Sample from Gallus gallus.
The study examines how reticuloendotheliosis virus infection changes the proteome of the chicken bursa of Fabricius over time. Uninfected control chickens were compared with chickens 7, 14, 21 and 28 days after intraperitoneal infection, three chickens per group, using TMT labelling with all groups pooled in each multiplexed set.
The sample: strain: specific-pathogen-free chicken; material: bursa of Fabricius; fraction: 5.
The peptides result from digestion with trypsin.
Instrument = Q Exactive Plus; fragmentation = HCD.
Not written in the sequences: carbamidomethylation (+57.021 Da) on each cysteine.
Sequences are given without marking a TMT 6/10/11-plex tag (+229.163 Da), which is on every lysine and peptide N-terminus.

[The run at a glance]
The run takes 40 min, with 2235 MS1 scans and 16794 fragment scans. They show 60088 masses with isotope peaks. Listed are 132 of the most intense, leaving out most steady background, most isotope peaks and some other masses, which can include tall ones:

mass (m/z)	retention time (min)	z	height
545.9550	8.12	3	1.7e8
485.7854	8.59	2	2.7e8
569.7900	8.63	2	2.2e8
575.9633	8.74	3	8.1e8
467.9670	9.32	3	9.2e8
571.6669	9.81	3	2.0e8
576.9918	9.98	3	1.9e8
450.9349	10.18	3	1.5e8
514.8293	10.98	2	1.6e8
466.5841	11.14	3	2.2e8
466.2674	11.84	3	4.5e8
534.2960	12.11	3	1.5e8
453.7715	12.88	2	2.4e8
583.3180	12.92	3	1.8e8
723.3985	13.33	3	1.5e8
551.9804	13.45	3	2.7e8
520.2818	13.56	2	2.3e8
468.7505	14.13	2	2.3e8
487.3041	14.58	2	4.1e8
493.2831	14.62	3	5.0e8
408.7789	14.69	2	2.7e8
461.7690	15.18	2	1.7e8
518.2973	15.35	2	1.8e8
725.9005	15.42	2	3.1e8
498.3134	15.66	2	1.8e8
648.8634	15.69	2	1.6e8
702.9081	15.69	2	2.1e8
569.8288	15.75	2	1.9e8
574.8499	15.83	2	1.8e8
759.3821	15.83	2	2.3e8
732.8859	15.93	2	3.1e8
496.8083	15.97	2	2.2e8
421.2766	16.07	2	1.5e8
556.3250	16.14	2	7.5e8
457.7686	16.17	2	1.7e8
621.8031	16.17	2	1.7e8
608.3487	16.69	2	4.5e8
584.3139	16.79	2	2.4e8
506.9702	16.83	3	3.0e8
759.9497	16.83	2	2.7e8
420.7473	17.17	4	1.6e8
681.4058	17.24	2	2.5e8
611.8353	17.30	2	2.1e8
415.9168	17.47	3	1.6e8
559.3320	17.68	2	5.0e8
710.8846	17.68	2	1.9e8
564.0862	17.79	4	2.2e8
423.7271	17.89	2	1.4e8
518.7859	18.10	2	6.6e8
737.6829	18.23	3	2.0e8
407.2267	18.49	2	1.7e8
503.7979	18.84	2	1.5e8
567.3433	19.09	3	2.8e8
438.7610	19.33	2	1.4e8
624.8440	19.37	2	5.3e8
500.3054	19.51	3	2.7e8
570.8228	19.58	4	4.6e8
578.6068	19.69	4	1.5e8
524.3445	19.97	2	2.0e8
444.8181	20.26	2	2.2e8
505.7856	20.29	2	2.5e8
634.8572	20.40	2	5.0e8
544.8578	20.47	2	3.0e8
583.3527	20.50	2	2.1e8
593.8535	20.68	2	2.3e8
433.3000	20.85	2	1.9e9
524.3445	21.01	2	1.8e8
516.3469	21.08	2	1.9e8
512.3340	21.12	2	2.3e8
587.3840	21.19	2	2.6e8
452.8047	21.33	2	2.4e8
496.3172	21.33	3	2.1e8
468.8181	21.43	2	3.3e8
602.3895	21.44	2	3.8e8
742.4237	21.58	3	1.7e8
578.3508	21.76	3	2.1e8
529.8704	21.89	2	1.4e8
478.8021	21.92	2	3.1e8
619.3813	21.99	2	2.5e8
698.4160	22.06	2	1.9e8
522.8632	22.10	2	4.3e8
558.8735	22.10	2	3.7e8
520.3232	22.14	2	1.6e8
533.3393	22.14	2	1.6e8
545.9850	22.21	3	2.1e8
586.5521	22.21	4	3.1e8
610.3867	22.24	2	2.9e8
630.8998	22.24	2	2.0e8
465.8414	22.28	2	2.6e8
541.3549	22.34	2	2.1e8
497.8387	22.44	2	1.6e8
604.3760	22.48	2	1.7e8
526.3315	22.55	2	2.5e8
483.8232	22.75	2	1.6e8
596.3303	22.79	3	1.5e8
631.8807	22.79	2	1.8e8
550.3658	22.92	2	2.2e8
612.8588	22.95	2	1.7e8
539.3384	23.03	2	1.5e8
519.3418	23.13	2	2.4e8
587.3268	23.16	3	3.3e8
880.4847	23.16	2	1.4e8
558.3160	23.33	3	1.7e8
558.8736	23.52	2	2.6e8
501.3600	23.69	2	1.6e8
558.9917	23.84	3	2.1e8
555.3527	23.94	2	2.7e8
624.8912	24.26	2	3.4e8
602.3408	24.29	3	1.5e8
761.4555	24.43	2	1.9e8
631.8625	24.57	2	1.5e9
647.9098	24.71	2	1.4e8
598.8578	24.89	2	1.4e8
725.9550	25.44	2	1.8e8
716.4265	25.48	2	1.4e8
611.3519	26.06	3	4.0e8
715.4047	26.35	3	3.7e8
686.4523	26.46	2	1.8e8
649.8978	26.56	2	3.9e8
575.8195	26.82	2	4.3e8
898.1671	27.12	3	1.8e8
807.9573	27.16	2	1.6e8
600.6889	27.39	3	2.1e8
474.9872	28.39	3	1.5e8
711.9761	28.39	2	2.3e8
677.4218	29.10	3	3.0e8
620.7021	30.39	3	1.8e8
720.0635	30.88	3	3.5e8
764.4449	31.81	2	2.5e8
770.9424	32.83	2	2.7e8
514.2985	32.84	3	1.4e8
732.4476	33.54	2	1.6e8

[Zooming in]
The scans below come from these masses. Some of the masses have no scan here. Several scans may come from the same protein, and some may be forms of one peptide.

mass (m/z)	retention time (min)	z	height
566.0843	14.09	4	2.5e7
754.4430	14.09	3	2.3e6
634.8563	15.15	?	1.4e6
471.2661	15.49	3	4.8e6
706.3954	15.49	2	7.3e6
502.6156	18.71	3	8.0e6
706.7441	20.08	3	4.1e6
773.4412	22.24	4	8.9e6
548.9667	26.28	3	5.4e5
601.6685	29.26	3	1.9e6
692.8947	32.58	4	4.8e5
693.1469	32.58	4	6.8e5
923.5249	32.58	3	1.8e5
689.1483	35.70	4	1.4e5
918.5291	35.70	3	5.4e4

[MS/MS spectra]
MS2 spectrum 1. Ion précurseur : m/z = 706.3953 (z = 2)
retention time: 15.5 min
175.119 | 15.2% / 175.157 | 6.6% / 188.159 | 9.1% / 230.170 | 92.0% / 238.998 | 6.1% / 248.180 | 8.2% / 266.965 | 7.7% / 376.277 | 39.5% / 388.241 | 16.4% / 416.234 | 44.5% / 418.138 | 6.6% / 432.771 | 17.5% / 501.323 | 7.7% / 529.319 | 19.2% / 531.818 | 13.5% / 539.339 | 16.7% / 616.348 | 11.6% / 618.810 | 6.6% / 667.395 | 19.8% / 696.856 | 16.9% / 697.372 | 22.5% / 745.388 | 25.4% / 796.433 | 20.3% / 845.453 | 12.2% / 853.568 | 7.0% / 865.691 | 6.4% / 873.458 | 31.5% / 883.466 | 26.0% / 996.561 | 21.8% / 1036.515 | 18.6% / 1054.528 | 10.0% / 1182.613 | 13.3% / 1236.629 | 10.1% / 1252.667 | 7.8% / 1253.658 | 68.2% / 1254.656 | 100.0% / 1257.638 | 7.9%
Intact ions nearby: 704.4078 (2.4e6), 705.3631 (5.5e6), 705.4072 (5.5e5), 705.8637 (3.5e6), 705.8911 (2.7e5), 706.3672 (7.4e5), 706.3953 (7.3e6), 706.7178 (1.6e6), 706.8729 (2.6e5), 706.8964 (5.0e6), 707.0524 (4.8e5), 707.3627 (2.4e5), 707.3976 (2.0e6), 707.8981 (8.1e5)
Putative peptide: GELSEQYK
Assignment confidence: 0.99
From: Dedicator of cytokinesis 8 (DOCK8, A0A8V0Y442)
Interpreted peaks: y(1) = 376.28 | y(2) = 539.34 | y(3) = 667.40 | y(4) = 796.43 | y(5) = 883.47 | y(6) = 996.56 | b(2) = 416.23 | b(3) = 529.32 | b(4) = 616.35 | b(5) = 745.39 | b(6) = 873.46 | b(7) = 1036.52 | a(2) = 388.24 | a(3) = 501.32 | a(6) = 845.45 | cleaved tag = 230.17

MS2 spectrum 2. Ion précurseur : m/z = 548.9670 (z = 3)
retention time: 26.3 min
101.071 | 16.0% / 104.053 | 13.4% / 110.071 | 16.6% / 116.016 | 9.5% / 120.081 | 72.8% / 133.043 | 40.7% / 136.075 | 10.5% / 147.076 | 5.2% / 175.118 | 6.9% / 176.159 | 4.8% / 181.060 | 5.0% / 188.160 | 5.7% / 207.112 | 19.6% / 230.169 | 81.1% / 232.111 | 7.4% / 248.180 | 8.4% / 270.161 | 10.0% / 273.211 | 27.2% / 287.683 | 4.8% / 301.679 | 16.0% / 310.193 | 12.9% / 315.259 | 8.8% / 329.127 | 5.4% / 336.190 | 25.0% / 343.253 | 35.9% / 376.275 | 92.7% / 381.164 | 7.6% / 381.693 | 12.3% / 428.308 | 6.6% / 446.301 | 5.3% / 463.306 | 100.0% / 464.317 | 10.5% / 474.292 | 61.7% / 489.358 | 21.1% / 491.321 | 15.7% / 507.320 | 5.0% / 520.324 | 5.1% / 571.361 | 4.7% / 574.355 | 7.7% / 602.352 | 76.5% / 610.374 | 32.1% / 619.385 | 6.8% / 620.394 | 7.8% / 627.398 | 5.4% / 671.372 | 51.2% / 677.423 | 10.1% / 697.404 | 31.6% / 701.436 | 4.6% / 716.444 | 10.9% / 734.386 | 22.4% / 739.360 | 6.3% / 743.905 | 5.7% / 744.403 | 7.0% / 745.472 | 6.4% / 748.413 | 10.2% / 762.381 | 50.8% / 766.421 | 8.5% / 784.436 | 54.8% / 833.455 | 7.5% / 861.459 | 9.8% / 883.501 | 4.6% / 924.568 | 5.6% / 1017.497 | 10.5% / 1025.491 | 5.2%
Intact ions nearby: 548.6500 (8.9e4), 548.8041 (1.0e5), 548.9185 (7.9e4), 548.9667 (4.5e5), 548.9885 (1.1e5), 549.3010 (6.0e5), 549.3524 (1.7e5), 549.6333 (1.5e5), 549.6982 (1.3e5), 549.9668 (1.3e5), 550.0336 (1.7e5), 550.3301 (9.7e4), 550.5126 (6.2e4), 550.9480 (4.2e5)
Putative peptide: LMQCVSSFSK
Assignment confidence: 0.99
From: Exocyst complex component 2 (EXOC2, F1P2A7)
Interpreted peaks: y(1) = 376.28 | y(2) = 463.31 | y(3) = 610.37 | y(4) = 697.40 | y(5) = 784.44 | y(6) = 883.50 | b(1) = 343.25 | b(2) = 474.29 | b(3) = 602.35 | b(4) = 762.38 | y(5)-H2O = 766.42 | b(7)-H2O = 1017.50 | a(1) = 315.26 | a(2) = 446.30 | a(3) = 574.36 | a(4) = 734.39 | Imm-Q = 101.07 | Imm-M = 104.05 | Imm-F = 120.08 | Imm-C(cam) = 133.04 | cleaved tag = 230.17

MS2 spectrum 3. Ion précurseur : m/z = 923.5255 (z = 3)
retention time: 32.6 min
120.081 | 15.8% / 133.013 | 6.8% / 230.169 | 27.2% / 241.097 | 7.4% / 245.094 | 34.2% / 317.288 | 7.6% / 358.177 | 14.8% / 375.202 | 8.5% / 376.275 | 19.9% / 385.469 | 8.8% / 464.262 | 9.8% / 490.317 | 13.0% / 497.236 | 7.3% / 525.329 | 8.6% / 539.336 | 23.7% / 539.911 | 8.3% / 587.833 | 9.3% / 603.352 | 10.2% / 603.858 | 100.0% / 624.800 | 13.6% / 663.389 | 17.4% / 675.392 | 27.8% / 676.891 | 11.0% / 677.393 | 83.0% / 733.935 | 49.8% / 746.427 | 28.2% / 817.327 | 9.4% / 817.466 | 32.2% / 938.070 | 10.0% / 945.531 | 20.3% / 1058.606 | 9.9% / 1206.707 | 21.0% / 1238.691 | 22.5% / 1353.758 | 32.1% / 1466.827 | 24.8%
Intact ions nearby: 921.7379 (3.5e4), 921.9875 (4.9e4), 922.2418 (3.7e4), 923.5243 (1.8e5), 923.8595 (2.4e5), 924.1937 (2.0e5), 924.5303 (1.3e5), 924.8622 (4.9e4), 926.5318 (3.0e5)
Putative peptide: KITFEEFLPM[Oxidation]LQAAANNK
Assignment confidence: 0.99
From: Myosin light chain 3, skeletal muscle isoform (P02605)
Interpreted peaks: y(1) = 376.28 | y(2) = 490.32 | y(4) = 675.39 | y(5) = 746.43 | y(6) = 817.47 | y(7) = 945.53 | y(8) = 1058.61 | b(5)++ = 539.34 | b(6) = 1206.71 | b(6)++ = 603.86 | b(7) = 1353.76 | b(7)++ = 677.39 | b(8)++ = 733.94 | y(10)-CH4SO = 1238.69 | int. PM[Oxidation] = 245.09 | int. LPM[Oxidation] = 358.18 | Imm-F = 120.08 | cleaved tag = 230.17

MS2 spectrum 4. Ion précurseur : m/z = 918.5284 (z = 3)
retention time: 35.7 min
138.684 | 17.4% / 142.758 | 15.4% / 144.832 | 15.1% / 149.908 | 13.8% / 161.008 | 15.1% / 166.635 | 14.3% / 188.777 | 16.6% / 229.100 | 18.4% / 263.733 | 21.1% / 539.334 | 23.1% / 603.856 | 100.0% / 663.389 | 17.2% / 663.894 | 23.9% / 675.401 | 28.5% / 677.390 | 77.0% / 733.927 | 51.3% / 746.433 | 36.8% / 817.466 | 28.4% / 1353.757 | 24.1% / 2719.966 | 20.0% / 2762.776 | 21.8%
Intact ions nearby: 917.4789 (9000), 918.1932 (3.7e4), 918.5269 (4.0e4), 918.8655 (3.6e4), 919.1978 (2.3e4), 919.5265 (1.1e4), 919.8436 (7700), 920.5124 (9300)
Putative peptide: KITFEEFLPMLQAAANNK with an M+1 precursor
Assignment confidence: 0.90
From: Myosin light chain 3, skeletal muscle isoform (P02605)
Interpreted peaks: y(4) = 675.40 | y(5) = 746.43 | y(6) = 817.47 | b(5)++ = 539.33 | b(6)++ = 603.86 | b(7) = 1353.76 | b(7)++ = 677.39 | b(8)++ = 733.93 | int. PM = 229.10

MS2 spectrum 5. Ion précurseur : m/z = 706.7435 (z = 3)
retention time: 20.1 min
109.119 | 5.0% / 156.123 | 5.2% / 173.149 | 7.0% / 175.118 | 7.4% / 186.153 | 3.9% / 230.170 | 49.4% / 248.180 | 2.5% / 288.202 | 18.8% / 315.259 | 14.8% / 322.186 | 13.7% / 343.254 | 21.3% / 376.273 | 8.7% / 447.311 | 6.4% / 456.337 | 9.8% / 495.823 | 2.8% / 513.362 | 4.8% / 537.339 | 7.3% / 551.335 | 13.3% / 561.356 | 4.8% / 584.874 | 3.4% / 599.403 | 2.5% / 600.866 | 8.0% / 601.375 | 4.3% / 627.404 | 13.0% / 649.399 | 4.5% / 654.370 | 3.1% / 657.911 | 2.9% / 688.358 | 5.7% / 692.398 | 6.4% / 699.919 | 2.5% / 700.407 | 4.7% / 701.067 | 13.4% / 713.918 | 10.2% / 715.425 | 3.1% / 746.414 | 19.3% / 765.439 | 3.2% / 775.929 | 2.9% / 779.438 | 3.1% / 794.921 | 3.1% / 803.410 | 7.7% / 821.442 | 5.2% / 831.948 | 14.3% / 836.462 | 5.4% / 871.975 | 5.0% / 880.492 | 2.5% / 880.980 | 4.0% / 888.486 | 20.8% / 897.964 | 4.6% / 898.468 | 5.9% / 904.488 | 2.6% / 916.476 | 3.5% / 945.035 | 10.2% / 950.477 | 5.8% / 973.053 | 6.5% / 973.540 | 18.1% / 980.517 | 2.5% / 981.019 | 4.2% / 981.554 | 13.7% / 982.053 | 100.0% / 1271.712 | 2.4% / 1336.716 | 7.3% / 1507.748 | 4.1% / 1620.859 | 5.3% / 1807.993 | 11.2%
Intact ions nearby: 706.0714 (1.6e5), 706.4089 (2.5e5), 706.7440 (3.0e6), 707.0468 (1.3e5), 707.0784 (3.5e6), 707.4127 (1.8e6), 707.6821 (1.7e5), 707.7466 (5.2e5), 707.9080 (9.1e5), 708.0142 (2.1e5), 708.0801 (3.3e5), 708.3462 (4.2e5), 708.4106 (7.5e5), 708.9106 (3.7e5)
Putative peptide: ILGNPSKEEMNAK
Assignment confidence: 0.99
From: Myosin light chain 3, skeletal muscle isoform (P02605)
Interpreted peaks: y(1) = 376.27 | y(2) = 447.31 | y(3) = 561.36 | y(4) = 692.40 | y(5) = 821.44 | y(6) = 950.48 | y(7)++ = 654.37 | y(9)++ = 746.41 | y(11)++ = 831.95 | y(12)++ = 888.49 | b(1) = 343.25 | b(2) = 456.34 | b(3) = 513.36 | b(4) = 627.40 | b(7)++ = 584.87 | b(8)++ = 649.40 | b(9)++ = 713.92 | b(10)++ = 779.44 | b(11)++ = 836.46 | b(12)++ = 871.98 | y(10)-NH3++ = 794.92 | a(1) = 315.26 | a(4) = 599.40 | parent-NH3+++ = 701.07 | cleaved tag = 230.17

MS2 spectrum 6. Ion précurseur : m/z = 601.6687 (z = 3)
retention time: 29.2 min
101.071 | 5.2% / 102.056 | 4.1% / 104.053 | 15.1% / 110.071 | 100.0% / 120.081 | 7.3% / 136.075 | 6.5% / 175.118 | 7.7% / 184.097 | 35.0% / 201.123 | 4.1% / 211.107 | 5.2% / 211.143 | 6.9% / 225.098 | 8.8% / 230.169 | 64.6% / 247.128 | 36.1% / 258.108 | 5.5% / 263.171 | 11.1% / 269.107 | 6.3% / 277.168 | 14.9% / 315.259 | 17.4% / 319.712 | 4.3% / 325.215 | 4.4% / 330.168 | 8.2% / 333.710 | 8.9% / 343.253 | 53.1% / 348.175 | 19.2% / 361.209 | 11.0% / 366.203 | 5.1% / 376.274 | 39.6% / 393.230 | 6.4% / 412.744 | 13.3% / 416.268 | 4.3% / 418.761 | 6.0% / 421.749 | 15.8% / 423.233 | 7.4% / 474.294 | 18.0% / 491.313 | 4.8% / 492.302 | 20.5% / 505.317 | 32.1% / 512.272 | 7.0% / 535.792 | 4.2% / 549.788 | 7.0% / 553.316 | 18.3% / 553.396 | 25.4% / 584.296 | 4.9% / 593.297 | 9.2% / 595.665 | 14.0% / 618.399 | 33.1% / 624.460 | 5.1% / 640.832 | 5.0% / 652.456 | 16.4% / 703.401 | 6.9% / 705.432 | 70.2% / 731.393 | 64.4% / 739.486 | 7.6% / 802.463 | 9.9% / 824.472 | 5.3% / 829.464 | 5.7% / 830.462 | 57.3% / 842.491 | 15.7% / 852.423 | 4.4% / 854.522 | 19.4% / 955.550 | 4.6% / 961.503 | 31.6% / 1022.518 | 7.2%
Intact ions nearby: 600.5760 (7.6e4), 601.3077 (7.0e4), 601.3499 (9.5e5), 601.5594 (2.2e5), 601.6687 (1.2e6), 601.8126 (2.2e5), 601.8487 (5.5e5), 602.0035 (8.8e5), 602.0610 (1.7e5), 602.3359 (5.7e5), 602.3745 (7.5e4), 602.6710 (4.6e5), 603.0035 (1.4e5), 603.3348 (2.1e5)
Putative peptide: MIQEVMHSLEK
Assignment confidence: 0.99
From: Exocyst complex component 2 (EXOC2, F1P2A7)
Interpreted peaks: y(1) = 376.27 | y(2) = 505.32 | y(3) = 618.40 | y(4) = 705.43 | y(5) = 842.49 | y(5)++ = 421.75 | b(1) = 361.21 | b(2) = 474.29 | b(4) = 731.39 | b(5) = 830.46 | b(6) = 961.50 | b(7)++ = 549.79 | b(8)++ = 593.30 | y(5)-H2O = 824.47 | y(5)-H2O++ = 412.74 | b(8)-H2O++ = 584.30 | b(9)-H2O++ = 640.83 | a(4) = 703.40 | a(5) = 802.46 | parent-H2O+++ = 595.67 | int. SL = 201.12 | int. HS = 225.10 | int. QE = 258.11 | int. MH = 269.11 | int. SLE = 330.17 | Imm-Q = 101.07 | Imm-E = 102.06 | Imm-M = 104.05 | Imm-H = 110.07 | cleaved tag = 230.17

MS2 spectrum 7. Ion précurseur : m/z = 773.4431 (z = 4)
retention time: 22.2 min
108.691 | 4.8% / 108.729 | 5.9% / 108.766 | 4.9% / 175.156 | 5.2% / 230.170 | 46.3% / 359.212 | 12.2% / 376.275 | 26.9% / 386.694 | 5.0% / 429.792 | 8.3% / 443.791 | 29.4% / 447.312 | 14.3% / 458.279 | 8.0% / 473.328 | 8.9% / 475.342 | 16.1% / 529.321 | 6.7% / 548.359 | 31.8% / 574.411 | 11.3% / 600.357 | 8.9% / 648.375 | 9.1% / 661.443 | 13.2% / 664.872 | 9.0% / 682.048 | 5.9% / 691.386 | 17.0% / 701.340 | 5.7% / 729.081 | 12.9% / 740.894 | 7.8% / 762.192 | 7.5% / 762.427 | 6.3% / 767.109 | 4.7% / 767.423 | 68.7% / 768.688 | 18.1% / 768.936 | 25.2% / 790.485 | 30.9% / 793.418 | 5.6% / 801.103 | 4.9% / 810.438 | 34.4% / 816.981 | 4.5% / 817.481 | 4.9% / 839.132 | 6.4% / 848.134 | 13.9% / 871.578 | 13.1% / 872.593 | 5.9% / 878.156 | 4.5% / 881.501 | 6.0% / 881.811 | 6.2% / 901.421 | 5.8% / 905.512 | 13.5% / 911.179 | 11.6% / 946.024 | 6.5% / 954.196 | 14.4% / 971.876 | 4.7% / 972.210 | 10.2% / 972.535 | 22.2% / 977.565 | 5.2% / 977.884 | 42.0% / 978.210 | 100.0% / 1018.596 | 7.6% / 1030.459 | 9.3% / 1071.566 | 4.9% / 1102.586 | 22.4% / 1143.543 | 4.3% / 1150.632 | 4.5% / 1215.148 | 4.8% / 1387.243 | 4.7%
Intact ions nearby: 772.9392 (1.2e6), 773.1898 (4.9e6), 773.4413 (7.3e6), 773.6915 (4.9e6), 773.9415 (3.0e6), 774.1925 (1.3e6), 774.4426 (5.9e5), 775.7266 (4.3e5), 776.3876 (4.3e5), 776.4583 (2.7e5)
Putative peptide: EVAKPSEEEQKELDEITAK with an M+1 precursor
Assignment confidence: 0.99
From: Pre-mRNA-processing factor 17 (RCJMB04_4l13, Q5ZLV3)
Interpreted peaks: y(1) = 376.28 | y(2) = 447.31 | y(3) = 548.36 | y(4) = 661.44 | y(5) = 790.49 | y(6) = 905.51 | y(7) = 1018.60 | y(10)++ = 816.98 | y(11)++ = 881.50 | y(12)++ = 946.02 | y(15)++ = 1102.59 | y(17)+++ = 878.16 | y(18)+++ = 911.18 | b(1) = 359.21 | b(2) = 458.28 | b(3) = 529.32 | b(4)++ = 443.79 | b(7)++ = 600.36 | b(8)++ = 664.87 | b(10)++ = 793.42 | b(11)+++ = 648.38 | b(12)+++ = 691.39 | b(13)+++ = 729.08 | b(14)++ = 1150.63 | b(14)+++ = 767.42 | b(15)++ = 1215.15 | b(15)+++ = 810.44 | b(16)+++ = 848.13 | b(17)+++ = 881.81 | parent-H2O++++ = 768.69 | parent-NH3++++ = 768.94 | cleaved tag = 230.17 | y(10)++ isotope = 817.48

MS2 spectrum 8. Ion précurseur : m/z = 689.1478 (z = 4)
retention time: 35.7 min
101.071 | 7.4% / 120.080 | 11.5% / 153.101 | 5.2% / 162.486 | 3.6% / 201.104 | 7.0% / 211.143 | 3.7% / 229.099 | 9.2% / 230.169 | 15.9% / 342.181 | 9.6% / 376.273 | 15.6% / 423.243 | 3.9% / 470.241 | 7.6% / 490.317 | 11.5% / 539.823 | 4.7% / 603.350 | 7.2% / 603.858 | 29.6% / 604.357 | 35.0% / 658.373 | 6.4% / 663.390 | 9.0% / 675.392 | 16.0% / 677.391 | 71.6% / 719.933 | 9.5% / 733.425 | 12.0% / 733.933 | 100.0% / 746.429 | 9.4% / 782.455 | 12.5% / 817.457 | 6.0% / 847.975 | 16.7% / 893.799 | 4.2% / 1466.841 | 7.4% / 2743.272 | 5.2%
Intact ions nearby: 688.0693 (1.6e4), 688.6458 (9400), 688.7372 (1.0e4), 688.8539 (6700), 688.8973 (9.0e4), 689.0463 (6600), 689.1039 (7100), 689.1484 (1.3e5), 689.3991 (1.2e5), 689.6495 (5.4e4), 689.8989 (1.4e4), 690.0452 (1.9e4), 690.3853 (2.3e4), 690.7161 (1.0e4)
Putative peptide: KITFEEFLPMLQAAANNK with an M+1 precursor
Assignment confidence: 0.99
From: Myosin light chain 3, skeletal muscle isoform (P02605)
Interpreted peaks: y(1) = 376.27 | y(2) = 490.32 | y(3) = 604.36 | y(4) = 675.39 | y(5) = 746.43 | y(6) = 817.46 | b(6)++ = 603.86 | b(7)++ = 677.39 | b(8) = 1466.84 | b(8)++ = 733.93 | b(9)++ = 782.46 | b(10)++ = 847.98 | y(4)-NH3 = 658.37 | int. PM-CO = 201.10 | int. LP = 211.14 | int. PM = 229.10 | int. LPM = 342.18 | int. PMLQ = 470.24 | Imm-Q = 101.07 | Imm-F = 120.08 | cleaved tag = 230.17

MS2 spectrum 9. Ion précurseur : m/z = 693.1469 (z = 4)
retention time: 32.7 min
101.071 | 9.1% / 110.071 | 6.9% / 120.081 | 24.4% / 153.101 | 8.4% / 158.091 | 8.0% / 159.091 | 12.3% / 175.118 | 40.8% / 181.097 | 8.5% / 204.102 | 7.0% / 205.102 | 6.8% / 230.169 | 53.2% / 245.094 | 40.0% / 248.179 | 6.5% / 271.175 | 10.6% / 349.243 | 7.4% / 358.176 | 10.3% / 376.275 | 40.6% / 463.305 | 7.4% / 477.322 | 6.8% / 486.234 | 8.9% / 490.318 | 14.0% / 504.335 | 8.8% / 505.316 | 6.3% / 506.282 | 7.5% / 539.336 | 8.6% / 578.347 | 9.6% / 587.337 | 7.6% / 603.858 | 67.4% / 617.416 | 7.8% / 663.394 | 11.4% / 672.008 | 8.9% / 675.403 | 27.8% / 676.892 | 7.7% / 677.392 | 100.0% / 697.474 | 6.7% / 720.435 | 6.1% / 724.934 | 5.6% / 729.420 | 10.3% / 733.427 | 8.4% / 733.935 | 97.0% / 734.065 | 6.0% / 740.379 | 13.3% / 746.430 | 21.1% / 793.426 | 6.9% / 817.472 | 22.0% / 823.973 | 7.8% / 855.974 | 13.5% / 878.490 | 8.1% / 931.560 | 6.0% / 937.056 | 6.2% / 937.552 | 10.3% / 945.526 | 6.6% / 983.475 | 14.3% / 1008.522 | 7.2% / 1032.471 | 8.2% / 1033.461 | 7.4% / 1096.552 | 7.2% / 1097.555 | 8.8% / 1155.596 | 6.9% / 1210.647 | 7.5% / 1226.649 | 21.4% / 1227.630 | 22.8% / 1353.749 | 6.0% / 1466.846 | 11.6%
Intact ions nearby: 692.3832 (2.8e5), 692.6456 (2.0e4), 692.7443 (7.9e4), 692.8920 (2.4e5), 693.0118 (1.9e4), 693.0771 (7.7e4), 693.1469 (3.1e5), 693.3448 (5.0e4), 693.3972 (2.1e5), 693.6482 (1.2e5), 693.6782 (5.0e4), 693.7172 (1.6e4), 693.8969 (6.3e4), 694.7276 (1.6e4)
Putative peptide: KITFEEFLPM[Oxidation]LQAAANNK with an M+1 precursor
Assignment confidence: 0.90
Could also be: KITFEEFLP[Oxidation]MLQAAANNK with an M+1 precursor, 0.05
Too few site-determining ions to place the modification firmly.
From: Myosin light chain 3, skeletal muscle isoform (P02605)
Interpreted peaks (first sequence): y(1) = 376.28 | y(2) = 490.32 | y(4) = 675.40 | y(5) = 746.43 | y(6) = 817.47 | y(7) = 945.53 | b(5)++ = 539.34 | b(6)++ = 603.86 | b(7)++ = 677.39 | b(8) = 1466.85 | b(8)++ = 733.94 | b(10)++ = 855.97 | y(3)-NH3 = 587.34 | b(8)-H2O++ = 724.93 | parent-CH4SO++++ = 676.89 | int. PM[Oxidation] = 245.09 | int. LPM[Oxidation] = 358.18 | int. PM[Oxidation]LQ = 486.23 | Imm-Q = 101.07 | Imm-F = 120.08 | cleaved tag = 230.17

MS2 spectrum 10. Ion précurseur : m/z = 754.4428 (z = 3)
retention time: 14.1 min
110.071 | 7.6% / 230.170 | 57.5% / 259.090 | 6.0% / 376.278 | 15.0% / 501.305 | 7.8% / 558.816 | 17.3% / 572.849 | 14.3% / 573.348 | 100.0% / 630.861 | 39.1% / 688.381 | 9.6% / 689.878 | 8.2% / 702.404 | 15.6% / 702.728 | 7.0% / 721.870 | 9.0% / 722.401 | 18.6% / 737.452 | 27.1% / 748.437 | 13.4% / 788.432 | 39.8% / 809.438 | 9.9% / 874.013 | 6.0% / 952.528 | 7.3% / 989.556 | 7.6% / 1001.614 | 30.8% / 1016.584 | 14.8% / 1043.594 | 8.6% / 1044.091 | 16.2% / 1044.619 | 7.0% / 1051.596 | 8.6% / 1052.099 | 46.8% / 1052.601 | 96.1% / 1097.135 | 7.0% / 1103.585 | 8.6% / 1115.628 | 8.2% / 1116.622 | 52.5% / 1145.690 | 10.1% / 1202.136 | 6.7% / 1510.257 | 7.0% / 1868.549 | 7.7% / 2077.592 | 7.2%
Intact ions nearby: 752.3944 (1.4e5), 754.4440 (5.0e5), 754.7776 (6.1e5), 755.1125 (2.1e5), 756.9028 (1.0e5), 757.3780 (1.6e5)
Putative peptide: GKLEDDKPGEEK
Assignment confidence: 0.99
From: Pre-mRNA-processing factor 17 (RCJMB04_4l13, Q5ZLV3)
Interpreted peaks: y(1) = 376.28 | y(5) = 788.43 | y(6) = 1145.69 | y(6)++ = 573.35 | y(7)++ = 630.86 | y(8)++ = 688.38 | y(10)++ = 809.44 | b(5) = 1001.61 | b(5)++ = 501.31 | b(6) = 1116.62 | b(6)++ = 558.82 | b(7)++ = 737.45 | parent-H2O+++ = 748.44 | int. EE = 259.09 | cleaved tag = 230.17

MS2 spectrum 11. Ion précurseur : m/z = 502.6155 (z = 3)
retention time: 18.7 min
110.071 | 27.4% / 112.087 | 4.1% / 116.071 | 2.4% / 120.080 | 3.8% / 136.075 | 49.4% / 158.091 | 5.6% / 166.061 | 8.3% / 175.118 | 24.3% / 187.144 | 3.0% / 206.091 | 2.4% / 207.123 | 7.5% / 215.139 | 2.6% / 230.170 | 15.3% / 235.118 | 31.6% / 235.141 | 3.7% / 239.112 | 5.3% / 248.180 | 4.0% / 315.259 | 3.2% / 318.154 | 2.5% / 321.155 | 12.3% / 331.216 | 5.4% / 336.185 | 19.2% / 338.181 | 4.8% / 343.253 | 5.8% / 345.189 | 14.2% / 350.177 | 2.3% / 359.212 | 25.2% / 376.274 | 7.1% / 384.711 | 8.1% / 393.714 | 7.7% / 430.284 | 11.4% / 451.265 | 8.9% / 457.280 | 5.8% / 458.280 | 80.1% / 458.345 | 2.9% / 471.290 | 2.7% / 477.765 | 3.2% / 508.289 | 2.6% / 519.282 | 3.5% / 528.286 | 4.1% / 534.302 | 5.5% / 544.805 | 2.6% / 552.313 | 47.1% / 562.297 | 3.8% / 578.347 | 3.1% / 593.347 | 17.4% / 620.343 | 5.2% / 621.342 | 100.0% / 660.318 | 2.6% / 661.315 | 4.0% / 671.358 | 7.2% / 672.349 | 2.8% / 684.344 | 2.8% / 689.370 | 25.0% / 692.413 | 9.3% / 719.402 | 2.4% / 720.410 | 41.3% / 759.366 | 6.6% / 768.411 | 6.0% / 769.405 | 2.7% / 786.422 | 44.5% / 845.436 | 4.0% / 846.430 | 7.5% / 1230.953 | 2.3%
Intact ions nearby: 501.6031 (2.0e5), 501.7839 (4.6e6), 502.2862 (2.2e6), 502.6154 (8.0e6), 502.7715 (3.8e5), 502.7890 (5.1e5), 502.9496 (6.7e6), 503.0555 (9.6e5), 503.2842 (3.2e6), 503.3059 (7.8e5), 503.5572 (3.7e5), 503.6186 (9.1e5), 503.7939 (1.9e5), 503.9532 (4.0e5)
Putative peptide: EVYVPHTIYR
Assignment confidence: 0.99
From: Dedicator of cytokinesis 8 (DOCK8, A0A8V0Y442)
Interpreted peaks: y(1) = 175.12 | y(2) = 338.18 | y(3) = 451.27 | y(4) = 552.31 | y(5) = 689.37 | y(5)++ = 345.19 | y(6) = 786.42 | y(6)++ = 393.71 | b(1) = 359.21 | b(2) = 458.28 | b(3) = 621.34 | b(4) = 720.41 | b(6)++ = 477.77 | b(7)++ = 528.29 | y(1)-NH3 = 158.09 | y(2)-NH3 = 321.16 | y(4)-H2O = 534.30 | y(5)-H2O = 671.36 | y(5)-NH3 = 672.35 | y(5)-H2O++ = 336.19 | y(6)-H2O = 768.41 | y(6)-H2O++ = 384.71 | b(7)-H2O++ = 519.28 | a(1) = 331.22 | a(2) = 430.28 | a(3) = 593.35 | a(4) = 692.41 | int. TI-CO = 187.14 | int. PH-CO = 207.12 | int. TI = 215.14 | int. PH = 235.12 | int. HT = 239.11 | Imm-H = 110.07 | Imm-R-NH3 = 112.09 | Imm-Y = 136.08 | cleaved tag = 230.17

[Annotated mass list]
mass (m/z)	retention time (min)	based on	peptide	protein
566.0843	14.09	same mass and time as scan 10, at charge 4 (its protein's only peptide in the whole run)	GKLEDDKPGEEK	Pre-mRNA-processing factor 17 (Q5ZLV3) (rests on one peptide)
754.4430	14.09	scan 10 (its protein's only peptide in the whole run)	GKLEDDKPGEEK	Pre-mRNA-processing factor 17 (Q5ZLV3) (rests on one peptide)
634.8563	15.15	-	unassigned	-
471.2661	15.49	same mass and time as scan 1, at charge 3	GELSEQYK	DOCK8
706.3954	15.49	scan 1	GELSEQYK	DOCK8
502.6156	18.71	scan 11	EVYVPHTIYR	DOCK8
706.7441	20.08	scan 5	ILGNPSKEEMNAK	Myosin light chain 3, skeletal muscle isoform (P02605)
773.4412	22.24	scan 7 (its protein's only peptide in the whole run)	EVAKPSEEEQKELDEITAK with an M+1 precursor	Pre-mRNA-processing factor 17 (Q5ZLV3) (rests on one peptide)
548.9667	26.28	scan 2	LMQCVSSFSK	EXOC2
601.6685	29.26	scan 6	MIQEVMHSLEK	EXOC2
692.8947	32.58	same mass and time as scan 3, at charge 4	KITFEEFLPM[Oxidation]LQAAANNK	Myosin light chain 3, skeletal muscle isoform (P02605)
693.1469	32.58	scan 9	KITFEEFLPM[Oxidation]LQAAANNK with an M+1 precursor (site uncertain)	Myosin light chain 3, skeletal muscle isoform (P02605)
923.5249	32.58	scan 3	KITFEEFLPM[Oxidation]LQAAANNK	Myosin light chain 3, skeletal muscle isoform (P02605)
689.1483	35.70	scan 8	KITFEEFLPMLQAAANNK with an M+1 precursor	Myosin light chain 3, skeletal muscle isoform (P02605)
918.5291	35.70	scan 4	KITFEEFLPMLQAAANNK with an M+1 precursor	Myosin light chain 3, skeletal muscle isoform (P02605)

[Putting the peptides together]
- Scans 1 and 11: 2 peptides of Dedicator of cytokinesis 8 (DOCK8, A0A8V0Y442). These scans cover residues 552-561 and 1913-1920 of its 2104 residues.
- Scans 2 and 6: 2 peptides of Exocyst complex component 2 (EXOC2, F1P2A7). These scans cover residues 506-516 and 840-849 of its 925 residues.
- Scans 3, 4, 5, 8 and 9: 2 peptides of Myosin light chain 3, skeletal muscle isoform (P02605). These scans cover residues 50-80 of its 150 residues.
- Scans 7 and 10: 2 peptides of Pre-mRNA-processing factor 17 (RCJMB04_4l13, Q5ZLV3). These scans cover residues 205-223 and 228-239 of its 580 residues.